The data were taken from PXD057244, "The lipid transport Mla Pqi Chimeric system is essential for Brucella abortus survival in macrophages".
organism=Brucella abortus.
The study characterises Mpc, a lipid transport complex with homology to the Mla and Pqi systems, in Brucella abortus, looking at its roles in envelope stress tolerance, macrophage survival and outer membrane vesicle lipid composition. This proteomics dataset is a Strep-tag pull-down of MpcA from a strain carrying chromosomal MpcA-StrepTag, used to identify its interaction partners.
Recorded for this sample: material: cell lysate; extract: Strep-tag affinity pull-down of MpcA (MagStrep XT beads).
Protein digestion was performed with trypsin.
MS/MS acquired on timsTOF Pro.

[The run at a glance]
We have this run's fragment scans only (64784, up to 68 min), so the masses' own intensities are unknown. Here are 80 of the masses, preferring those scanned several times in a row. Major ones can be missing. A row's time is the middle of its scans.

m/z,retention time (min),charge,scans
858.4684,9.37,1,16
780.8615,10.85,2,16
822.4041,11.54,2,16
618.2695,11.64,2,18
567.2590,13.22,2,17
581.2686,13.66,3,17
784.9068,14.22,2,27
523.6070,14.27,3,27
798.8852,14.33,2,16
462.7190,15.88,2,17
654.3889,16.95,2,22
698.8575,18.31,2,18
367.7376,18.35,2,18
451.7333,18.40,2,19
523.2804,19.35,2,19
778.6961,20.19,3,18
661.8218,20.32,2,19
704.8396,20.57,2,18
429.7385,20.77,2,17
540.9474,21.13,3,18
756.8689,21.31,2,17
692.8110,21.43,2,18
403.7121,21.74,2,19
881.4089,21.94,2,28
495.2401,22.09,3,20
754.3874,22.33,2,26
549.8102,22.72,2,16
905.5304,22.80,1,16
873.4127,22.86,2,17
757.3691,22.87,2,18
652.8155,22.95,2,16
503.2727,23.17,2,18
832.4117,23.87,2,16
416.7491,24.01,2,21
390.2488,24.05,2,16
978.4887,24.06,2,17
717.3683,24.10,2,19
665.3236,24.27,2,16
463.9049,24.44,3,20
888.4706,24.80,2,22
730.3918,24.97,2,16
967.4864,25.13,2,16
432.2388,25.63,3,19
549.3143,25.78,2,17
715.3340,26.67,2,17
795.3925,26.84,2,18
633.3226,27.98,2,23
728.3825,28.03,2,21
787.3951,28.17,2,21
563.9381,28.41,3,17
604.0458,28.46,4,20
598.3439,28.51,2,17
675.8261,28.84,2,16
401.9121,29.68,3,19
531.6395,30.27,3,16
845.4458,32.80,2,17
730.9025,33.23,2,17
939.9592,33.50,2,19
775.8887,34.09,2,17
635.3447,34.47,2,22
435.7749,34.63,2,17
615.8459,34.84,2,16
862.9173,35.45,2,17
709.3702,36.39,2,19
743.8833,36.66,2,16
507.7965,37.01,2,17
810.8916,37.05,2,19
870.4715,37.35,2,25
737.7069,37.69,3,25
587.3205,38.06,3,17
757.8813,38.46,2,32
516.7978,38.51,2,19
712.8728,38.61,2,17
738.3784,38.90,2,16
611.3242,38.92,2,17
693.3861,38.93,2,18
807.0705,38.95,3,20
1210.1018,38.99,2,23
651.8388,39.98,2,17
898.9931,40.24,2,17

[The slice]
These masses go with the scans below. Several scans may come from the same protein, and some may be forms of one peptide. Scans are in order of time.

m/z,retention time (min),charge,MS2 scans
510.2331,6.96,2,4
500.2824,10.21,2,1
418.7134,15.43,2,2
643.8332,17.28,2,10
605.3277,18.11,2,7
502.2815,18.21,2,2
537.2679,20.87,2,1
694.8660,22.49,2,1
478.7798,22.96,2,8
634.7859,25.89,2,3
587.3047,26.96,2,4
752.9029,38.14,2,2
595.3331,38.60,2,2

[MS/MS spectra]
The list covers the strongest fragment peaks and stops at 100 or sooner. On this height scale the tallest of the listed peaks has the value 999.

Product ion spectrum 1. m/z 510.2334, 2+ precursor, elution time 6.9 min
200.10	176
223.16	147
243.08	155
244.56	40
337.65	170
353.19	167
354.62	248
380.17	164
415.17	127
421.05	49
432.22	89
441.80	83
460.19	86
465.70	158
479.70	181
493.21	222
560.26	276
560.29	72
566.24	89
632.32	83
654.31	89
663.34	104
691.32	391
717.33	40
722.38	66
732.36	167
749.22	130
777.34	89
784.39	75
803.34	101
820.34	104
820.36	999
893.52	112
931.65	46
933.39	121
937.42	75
Labelled peaks: y4 (432.22) | y6 +MQ (691.32) | y7 +E (820.36) | b2 +AQ (200.10) | b4 +EM (460.19) | y6-NH3^2 (337.65) | y7-NH3 (803.34) | y8-H2O^2 (465.70)
Suggested sequence: AQEMQDAAR (prob. 98%)
Protein: Kinesin (BruAb1_1029, Q57DA5)

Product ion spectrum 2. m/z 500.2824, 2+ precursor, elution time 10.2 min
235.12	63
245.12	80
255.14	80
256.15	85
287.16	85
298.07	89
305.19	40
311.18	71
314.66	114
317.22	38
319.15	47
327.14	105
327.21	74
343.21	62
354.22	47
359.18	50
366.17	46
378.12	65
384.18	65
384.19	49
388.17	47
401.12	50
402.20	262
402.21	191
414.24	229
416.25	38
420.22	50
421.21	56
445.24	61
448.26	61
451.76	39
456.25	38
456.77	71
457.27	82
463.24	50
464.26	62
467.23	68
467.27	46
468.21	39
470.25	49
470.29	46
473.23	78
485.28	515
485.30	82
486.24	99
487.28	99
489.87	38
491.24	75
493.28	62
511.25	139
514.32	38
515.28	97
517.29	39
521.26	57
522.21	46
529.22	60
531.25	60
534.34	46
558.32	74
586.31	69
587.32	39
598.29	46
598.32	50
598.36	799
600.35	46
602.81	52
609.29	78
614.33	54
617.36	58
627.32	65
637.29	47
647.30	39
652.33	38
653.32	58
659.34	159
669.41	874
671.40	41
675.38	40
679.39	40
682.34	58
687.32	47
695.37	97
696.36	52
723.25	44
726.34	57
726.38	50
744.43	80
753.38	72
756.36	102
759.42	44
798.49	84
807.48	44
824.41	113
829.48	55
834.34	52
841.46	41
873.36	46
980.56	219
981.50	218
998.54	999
Labelled peaks: y3 +APR (343.21) | y4 +A (414.24) | y5 +A (485.28) | y6 +I (598.36) | y7 +A (669.41) | y9^2 +DK (456.77) | b4 (402.20) | b5 +I (515.28) | b6 +A (586.31) | y2-NH3 (255.14) | y9-NH3^2 (448.26) | b4-H2O (384.19) | a5 (487.28) | a6 (558.32) | y9^2 13C (457.27)
Suggested sequence: SDKAIAAAPR (prob. 99%)
Protein: Kinesin (BruAb1_1029, Q57DA5)

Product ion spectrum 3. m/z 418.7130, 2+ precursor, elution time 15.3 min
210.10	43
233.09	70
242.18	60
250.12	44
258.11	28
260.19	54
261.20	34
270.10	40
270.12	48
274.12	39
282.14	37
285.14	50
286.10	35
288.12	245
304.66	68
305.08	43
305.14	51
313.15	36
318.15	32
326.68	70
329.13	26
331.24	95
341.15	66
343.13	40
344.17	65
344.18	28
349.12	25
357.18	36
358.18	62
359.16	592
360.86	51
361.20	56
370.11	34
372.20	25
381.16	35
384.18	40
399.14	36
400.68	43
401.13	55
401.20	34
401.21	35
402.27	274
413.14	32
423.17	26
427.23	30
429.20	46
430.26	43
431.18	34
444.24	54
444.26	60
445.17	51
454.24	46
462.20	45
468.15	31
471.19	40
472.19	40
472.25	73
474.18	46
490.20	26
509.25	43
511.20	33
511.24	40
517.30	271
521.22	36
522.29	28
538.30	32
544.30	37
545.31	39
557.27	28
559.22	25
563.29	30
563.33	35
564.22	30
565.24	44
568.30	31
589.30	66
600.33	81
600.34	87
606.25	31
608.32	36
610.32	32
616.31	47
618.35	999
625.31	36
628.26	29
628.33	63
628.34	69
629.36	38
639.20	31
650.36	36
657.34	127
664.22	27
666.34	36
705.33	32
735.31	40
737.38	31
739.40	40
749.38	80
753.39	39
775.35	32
Labelled peaks: y2 +LK (260.19) | y3 +A (331.24) | y4 +A (402.27) | y5 +D (517.30) | y6 +T (618.35) | y7 +M (749.38) | y2-H2O (242.18) | y6-H2O (600.34) | b6-H2O (559.22) | internal TDA (288.12) | internal TDAA (359.16)
Suggested sequence: SMTDAALK (prob. 99%)
Protein: Kinesin (BruAb1_1029, Q57DA5)

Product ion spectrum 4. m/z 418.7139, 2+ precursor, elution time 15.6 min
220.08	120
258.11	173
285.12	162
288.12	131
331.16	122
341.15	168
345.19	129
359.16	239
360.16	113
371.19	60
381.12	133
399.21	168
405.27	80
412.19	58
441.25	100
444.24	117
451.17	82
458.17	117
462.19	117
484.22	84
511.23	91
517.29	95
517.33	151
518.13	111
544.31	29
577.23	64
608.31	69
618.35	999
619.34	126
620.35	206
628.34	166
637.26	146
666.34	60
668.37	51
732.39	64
Labelled peaks: y5 (517.29) | y6 +T (618.35) | b6 (577.23) | internal DAA (258.11) | internal TDA (288.12) | internal TDAA (359.16) | internal DAAL (371.19)
Suggested sequence: SMTDAALK (prob. 90%)
Protein: Kinesin (BruAb1_1029, Q57DA5)

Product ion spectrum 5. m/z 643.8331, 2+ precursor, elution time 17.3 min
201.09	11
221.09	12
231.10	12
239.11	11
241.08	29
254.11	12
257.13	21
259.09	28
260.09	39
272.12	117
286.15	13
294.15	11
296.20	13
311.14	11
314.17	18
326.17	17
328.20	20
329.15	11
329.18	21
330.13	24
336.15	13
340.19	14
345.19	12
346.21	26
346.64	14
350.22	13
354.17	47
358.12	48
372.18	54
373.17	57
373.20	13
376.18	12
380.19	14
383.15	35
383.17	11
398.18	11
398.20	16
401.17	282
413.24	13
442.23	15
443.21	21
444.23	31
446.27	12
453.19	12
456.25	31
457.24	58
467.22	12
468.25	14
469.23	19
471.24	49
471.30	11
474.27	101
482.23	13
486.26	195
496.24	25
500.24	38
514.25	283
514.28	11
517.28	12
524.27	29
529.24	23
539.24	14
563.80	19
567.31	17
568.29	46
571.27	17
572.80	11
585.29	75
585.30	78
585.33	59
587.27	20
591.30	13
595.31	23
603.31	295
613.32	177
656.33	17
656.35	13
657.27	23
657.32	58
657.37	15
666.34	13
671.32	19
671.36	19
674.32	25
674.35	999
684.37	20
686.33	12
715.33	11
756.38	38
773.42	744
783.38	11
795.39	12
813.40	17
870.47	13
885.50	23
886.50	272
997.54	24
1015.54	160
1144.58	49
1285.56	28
Labelled peaks: y3 +QAK (346.21) | y4 +Q (474.27) | y5 +E (603.31) | y6 +A (674.35) | y7 +V (773.42) | y8 +L (886.50) | y9 +E (1015.54) | y10 +E (1144.58) | y10^2 (572.80) | b3 +AAE (272.12) | b4 +E (401.17) | b5 +L (514.25) | b6 +V (613.32) | b8 +AE (813.40) | y3-H2O (328.20) | y3-NH3 (329.18) | y4-H2O (456.25) | y4-NH3 (457.24) | y5-H2O (585.30) | y6-H2O (656.33) | y6-NH3 (657.32) | y7-NH3 (756.38) | y9-H2O (997.54) | b3-H2O (254.11) | b4-H2O (383.15) | b5-H2O (496.24) | b6-H2O (595.31) | b7-H2O (666.34) | b8-H2O (795.39) | a4 (373.17) | a5 (486.26) | a6 (585.33) | internal AE (201.09) | internal EE-H2O (241.08) | internal QQ (257.13) | internal EE (259.09) | internal AEE (330.13) | internal EEL-H2O (354.17) | internal EEL (372.18) | internal AEEL (443.21) | internal EELV (471.24)
Suggested sequence: AAEELVAEQQAK (prob. 99%)
Protein: Kinesin (BruAb1_1029, Q57DA5)

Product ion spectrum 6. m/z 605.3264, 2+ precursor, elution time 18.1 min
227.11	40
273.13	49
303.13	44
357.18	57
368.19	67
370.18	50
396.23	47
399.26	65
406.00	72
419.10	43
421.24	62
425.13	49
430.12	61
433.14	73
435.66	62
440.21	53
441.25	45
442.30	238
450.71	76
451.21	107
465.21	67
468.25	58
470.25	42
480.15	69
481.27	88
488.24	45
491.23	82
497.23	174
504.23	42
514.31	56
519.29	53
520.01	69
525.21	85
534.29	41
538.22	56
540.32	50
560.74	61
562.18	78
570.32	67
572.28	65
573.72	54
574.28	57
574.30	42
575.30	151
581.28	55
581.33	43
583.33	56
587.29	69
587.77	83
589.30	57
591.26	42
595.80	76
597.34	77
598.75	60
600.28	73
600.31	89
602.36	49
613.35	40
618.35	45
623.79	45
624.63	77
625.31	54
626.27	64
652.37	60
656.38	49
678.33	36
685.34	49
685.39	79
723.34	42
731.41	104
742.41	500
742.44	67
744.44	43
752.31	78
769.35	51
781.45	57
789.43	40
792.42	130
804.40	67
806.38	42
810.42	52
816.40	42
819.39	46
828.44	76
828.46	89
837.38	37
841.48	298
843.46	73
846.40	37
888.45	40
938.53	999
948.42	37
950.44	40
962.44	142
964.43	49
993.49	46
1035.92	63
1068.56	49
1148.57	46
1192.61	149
Labelled peaks: y4 (442.30) | y6 +NE (685.39) | y7 +G (742.41) | y8 +V (841.48) | y8^2 (421.24) | y9 +P (938.53) | y10^2 +E (534.29) | b5 (468.25) | internal PVGN (368.19) | internal NEPV (440.21)
Suggested sequence: AAEPVGNEPVVK (prob. 99%)
Protein: Kinesin (BruAb1_1029, Q57DA5)

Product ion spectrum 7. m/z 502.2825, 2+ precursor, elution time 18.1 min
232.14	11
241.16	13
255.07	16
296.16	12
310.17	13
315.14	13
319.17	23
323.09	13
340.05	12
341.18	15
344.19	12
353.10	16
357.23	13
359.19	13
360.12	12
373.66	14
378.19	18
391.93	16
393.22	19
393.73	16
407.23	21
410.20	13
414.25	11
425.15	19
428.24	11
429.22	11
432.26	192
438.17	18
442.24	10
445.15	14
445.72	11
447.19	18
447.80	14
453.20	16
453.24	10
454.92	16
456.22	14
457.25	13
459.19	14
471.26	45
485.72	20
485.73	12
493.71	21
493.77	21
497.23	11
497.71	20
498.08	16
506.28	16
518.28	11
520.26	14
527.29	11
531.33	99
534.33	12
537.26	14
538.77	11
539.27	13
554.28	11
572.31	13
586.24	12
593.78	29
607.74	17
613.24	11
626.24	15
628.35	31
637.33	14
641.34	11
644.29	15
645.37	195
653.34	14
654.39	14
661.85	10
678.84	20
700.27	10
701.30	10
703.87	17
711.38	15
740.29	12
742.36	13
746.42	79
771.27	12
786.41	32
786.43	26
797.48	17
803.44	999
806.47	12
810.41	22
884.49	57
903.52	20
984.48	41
Labelled peaks: y2 +GR (232.14) | y3 +S (319.17) | y4 +I (432.26) | y5 +V (531.33) | y6 +N (645.37) | y7 +T (746.42) | y8 +G (803.44) | b4 (359.19) | b6 +NV (572.31) | y4-H2O (414.25) | y8-NH3 (786.41) | y8-H2O^2 (393.22) | y9-H2O (884.49) | b4-H2O (341.18) | prec-NH3^2 (493.77)
Suggested sequence: TVGTNVISGR (prob. 99%)
Protein: Lipoprotein (BruAb1_0813, Q57DV4)

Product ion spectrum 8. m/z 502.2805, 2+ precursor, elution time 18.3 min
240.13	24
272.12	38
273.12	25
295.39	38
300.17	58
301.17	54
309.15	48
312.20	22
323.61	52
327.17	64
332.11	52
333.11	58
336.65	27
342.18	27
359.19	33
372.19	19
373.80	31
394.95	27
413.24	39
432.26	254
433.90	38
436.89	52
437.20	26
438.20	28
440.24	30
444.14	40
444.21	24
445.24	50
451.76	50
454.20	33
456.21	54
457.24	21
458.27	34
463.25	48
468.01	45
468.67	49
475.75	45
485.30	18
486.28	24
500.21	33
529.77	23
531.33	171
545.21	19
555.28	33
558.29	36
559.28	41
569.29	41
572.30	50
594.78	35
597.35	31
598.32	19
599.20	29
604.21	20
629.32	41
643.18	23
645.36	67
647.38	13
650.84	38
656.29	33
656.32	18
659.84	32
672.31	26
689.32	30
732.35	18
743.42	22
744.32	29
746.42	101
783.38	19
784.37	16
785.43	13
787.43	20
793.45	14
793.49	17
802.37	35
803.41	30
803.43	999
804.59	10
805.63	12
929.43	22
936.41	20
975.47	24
The same precursor as scan 7 and at about the same time. The peaks in common include scan 7's b4, b6, y4, y5, y6, y7 and y8.
Labelled peaks: y4 (432.26) | y5 +V (531.33) | y6 +N (645.36) | y7 +T (746.42) | y8 +G (803.43) | y9^2 +V (451.76) | b4 (359.19) | b6 +NV (572.30) | y8-H2O (785.43) | b3-H2O (240.13) | b5-NH3 (456.21) | b6-NH3 (555.28) | internal GTN (273.12) | internal VGTN (372.19)
Suggested sequence: TVGTNVISGR (prob. 99%)
Protein: Lipoprotein (BruAb1_0813, Q57DV4)

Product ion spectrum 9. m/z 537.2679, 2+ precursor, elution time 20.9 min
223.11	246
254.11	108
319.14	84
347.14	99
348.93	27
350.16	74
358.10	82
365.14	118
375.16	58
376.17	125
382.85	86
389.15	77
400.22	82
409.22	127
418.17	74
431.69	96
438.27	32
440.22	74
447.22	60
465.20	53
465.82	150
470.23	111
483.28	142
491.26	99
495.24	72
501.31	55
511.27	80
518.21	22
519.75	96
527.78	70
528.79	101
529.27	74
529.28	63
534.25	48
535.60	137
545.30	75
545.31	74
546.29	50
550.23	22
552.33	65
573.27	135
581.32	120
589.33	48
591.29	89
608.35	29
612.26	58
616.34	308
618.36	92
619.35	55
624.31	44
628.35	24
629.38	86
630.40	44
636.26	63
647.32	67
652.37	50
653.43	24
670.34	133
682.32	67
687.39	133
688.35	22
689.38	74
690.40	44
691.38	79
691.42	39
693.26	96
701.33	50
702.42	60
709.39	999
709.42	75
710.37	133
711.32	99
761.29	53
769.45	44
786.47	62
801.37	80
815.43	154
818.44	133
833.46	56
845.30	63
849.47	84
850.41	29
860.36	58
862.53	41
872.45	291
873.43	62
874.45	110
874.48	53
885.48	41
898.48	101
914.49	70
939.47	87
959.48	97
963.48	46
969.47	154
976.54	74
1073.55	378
Labelled peaks: y5 (581.32) | y6 +A (652.37) | y7 +G (709.39) | y8 +Y (872.45) | y9 +S (959.48) | b3 +NSY (365.14) | y7-H2O (691.38) | b3-H2O (347.14)
Suggested sequence: NSYGAYTGLK (prob. 99%)
Protein: Lipoprotein (BruAb1_0813, Q57DV4)

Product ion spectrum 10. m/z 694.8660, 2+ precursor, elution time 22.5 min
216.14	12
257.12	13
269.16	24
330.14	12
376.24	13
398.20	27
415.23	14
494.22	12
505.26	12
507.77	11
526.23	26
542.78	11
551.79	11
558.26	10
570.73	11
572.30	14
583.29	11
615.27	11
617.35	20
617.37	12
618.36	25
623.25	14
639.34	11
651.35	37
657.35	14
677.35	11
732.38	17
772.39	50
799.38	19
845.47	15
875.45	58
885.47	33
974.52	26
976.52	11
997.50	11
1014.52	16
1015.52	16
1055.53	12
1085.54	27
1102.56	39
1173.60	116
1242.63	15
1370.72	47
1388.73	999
Labelled peaks: y5 (617.35) | y6 +D (732.38) | y7 +L (845.47) | y8 +E (974.52) | y9 +Q (1102.56) | y9^2 (551.79) | y10 +A (1173.60) | y11^2 +K (651.35) | b2 +SK (216.14) | b4 +AQ (415.23) | b6 +EL (657.35) | b7 +D (772.39) | b8 +L (885.47) | b9 +E (1014.52) | b9^2 (507.77) | b11 +VE (1242.63) | y9-NH3 (1085.54) | y9-H2O^2 (542.78) | b3-H2O (269.16) | b4-NH3 (398.20) | b6-H2O (639.34) | b9-NH3 (997.50) | prec (1388.73) | b9 13C (1015.52)
Suggested sequence: SKAQELDLEVEK (prob. 99%)
Protein: Kinesin (BruAb1_1029, Q57DA5)

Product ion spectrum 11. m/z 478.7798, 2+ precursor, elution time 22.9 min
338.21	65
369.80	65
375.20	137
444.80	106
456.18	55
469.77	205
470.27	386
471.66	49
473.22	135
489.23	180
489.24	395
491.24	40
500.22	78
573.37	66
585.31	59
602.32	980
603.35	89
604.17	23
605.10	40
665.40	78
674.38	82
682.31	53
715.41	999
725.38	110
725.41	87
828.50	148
Labelled peaks: y3 +EAR (375.20) | y4 +N (489.24) | y5 +I (602.32) | y6 +I (715.41) | y7 +L (828.50) | y5-NH3 (585.31) | b3-NH3 (338.21) | prec-H2O^2 (469.77) | prec-NH3^2 (470.27)
Suggested sequence: QLIINEAR (prob. 99%)
Protein: Lipoprotein (BruAb1_0813, Q57DV4)

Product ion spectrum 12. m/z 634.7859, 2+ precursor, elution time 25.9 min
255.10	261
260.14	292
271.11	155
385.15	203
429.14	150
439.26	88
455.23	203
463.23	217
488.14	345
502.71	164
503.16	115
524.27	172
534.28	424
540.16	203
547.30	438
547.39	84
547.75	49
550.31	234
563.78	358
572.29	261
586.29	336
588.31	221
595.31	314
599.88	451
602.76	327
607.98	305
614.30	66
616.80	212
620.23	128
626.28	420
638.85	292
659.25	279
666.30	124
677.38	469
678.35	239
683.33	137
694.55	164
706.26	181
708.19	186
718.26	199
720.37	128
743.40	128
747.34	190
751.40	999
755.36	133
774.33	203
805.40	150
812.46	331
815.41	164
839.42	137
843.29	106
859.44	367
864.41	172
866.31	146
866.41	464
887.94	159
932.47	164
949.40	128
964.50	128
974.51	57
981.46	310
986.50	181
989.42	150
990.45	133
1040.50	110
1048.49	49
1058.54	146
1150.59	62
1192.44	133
Labelled peaks: y4 (547.30) | y6 +GF (751.40) | y7 +D (866.41) | y9^2 +NN (547.75) | b3-H2O (271.11) | b4-H2O (385.15) | prec-NH3^2 (626.28)
Suggested sequence: SSNNDGFIC[+57.0215]VR (prob. 90%)
Protein: Lipoprotein (BruAb1_0813, Q57DV4)

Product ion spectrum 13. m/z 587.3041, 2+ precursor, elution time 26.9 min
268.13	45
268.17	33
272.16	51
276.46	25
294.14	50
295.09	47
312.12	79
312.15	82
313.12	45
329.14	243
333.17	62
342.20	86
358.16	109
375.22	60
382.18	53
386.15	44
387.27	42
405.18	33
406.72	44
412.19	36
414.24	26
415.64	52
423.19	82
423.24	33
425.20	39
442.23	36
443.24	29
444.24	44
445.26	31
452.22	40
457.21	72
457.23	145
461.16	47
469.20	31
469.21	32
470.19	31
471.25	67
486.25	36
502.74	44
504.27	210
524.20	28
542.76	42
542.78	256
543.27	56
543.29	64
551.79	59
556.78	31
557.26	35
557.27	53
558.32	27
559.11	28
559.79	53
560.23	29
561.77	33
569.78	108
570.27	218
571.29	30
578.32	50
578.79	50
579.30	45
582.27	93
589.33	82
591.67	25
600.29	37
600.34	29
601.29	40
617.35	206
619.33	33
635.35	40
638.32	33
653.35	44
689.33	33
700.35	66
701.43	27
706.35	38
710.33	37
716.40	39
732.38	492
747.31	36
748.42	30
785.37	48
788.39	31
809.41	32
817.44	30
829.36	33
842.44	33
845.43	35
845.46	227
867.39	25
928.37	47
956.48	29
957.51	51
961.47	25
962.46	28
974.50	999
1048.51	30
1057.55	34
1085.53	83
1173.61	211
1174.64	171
Compared with scan 10, this peptide measures about 215.12 Da lighter. Shared peaks include that scan's y5, y6, y7, y8 and y9^2. Moved by the same mass: that scan's b6 to 442.23 (b4 here), b7 to 557.26 (b5 here).
Labelled peaks: y3 +VEK (375.22) | y4 +E (504.27) | y5 +L (617.35) | y6 +D (732.38) | y7 +L (845.46) | y7^2 (423.24) | y8 +E (974.50) | y9^2 +Q (551.79) | b3 +AQE (329.14) | b4 +L (442.23) | b5 +D (557.26) | y4-H2O (486.25) | y7-H2O^2 (414.24) | y8-H2O (956.48) | y9-NH3 (1085.53) | y9-H2O^2 (542.78) | y9-NH3^2 (543.27) | b3-NH3 (312.12) | b4-NH3 (425.20) | prec-NH3^2 (578.79) | prec (1173.61) | internal LDL (342.20) | internal ELD (358.16) | internal DLEV (457.23) | internal ELDL (471.25)
Suggested sequence: AQELDLEVEK (prob. 99%)
Protein: Kinesin (BruAb1_1029, Q57DA5)

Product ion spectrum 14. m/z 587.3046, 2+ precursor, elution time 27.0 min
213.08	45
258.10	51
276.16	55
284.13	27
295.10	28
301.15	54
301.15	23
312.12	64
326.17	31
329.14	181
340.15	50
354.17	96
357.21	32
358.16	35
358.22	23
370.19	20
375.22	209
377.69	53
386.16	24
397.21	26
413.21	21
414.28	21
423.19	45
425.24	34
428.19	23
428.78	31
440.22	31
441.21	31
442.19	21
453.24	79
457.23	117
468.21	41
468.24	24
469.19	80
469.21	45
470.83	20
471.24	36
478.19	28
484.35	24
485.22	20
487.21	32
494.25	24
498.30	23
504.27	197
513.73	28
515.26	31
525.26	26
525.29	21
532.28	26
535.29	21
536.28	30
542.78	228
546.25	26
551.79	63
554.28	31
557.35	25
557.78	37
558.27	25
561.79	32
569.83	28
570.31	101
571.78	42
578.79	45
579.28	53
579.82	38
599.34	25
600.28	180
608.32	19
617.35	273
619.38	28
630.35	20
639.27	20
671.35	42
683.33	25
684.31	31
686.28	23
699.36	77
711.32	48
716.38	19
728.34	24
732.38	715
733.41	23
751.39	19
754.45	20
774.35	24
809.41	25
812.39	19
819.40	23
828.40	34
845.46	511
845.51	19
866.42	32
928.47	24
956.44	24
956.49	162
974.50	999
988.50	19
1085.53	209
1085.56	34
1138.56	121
Same precursor as scan 13 and at about the same time. Shared peaks include scan 13's b3, y3, y4, y5, y6, y7, y8 and y9^2.
Labelled peaks: y2 +EK (276.16) | y3 +V (375.22) | y4 +E (504.27) | y5 +L (617.35) | y6 +D (732.38) | y7 +L (845.46) | y8 +E (974.50) | y9^2 +Q (551.79) | b3 +AQE (329.14) | y3-H2O (357.21) | y5-H2O (599.34) | y8-H2O (956.49) | y9-NH3 (1085.53) | y9-H2O^2 (542.78) | b3-NH3 (312.12) | a3 (301.15) | prec-NH3^2 (578.79) | internal ELD-H2O (340.15) | internal ELD (358.16)
Suggested sequence: AQELDLEVEK (prob. 99%)
Protein: Kinesin (BruAb1_1029, Q57DA5)

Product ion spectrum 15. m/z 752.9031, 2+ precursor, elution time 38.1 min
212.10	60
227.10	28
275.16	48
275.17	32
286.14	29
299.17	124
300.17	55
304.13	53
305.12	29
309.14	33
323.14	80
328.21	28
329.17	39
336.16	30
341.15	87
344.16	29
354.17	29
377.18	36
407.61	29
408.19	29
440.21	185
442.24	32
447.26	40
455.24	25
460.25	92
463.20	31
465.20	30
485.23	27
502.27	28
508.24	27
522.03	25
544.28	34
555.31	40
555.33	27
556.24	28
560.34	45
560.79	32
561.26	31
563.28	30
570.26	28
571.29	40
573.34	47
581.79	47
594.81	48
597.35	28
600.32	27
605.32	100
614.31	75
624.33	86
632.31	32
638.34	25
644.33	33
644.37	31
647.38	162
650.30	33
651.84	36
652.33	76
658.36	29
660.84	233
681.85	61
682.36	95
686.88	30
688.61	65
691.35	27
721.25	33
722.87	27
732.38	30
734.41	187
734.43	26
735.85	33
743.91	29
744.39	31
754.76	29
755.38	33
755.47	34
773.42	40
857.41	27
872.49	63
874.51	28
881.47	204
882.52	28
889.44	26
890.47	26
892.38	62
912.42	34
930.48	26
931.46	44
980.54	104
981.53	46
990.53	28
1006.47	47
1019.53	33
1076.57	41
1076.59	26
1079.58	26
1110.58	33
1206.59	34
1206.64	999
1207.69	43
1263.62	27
Labelled peaks: y4 (447.26) | y5 +L (560.34) | y6 +S (647.38) | y7 +S (734.41) | y8 +F (881.47) | y9 +V (980.54) | y10^2 +E (555.31) | y11 +P (1206.64) | y12^2 +N (660.84) | b3 +AIN (299.17) | b6 +PEV (624.33) | y11-H2O^2 (594.81) | y12-H2O^2 (651.84) | y12-NH3^2 (652.33) | b5-NH3 (508.24) | prec-H2O^2 (743.91) | prec-NH3^2 (744.39) | internal NP (212.10) | internal PE (227.10) | internal NPE-H2O (323.14) | internal NPE (341.15) | internal NPEV (440.21)
Suggested sequence: AINPEVFSSLQATK (prob. 99%)
Protein: Kinesin (BruAb1_1029, Q57DA5)
Probable co-eluting peptide: AAVGEGFVEAIGQAGK (2+), giving y3 (275.17) | y5 (460.25) | b6 (485.23) | y6 (573.34) | y8 (773.42) | y9 (872.49) | b10 (931.46)

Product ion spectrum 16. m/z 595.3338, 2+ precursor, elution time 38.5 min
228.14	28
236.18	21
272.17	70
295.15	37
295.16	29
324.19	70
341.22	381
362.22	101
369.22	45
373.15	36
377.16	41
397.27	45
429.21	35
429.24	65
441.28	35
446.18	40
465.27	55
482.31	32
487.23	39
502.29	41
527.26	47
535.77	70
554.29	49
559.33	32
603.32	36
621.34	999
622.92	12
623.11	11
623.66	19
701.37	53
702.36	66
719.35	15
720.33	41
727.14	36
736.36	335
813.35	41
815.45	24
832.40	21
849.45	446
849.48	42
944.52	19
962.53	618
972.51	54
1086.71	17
Labelled peaks: y5 (621.34) | y6 +D (736.36) | y7 +L (849.45) | y8 +L (962.53) | b2 +NI (228.14) | b3 +L (341.22) | y5-H2O (603.32) | y6-NH3 (719.35) | y8-H2O (944.52) | b3-NH3 (324.19)
Suggested sequence: NILLDPYSVR (prob. 90%)
Protein: Lipoprotein (BruAb1_0813, Q57DV4)

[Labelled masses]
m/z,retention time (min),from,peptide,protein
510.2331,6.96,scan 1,AQEMQDAAR,Kinesin (Q57DA5)
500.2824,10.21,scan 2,SDKAIAAAPR,Kinesin (Q57DA5)
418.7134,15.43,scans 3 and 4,SMTDAALK,Kinesin (Q57DA5)
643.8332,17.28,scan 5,AAEELVAEQQAK,Kinesin (Q57DA5)
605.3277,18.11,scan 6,AAEPVGNEPVVK,Kinesin (Q57DA5)
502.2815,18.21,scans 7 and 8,TVGTNVISGR,Lipoprotein (Q57DV4)
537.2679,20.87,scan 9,NSYGAYTGLK,Lipoprotein (Q57DV4)
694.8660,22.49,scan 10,SKAQELDLEVEK,Kinesin (Q57DA5)
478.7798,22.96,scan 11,QLIINEAR,Lipoprotein (Q57DV4)
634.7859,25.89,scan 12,SSNNDGFIC[+57.0215]VR,Lipoprotein (Q57DV4)
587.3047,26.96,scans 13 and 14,AQELDLEVEK,Kinesin (Q57DA5)
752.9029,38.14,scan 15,AINPEVFSSLQATK,Kinesin (Q57DA5)
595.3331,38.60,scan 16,NILLDPYSVR,Lipoprotein (Q57DV4)

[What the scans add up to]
- Scans 1, 2, 3, 4, 5, 6, 10, 13, 14 and 15: 8 peptides of Kinesin (BruAb1_1029, Q57DA5). These scans cover residues 5-16, 55-78, 159-168, 198-211 and 243-259 of its 1553 residues.
- Scans 7, 8, 9, 11, 12 and 16: 5 peptides of Lipoprotein (BruAb1_0813, Q57DV4). These scans cover residues 39-56, 69-79 and 84-103 of its 133 residues.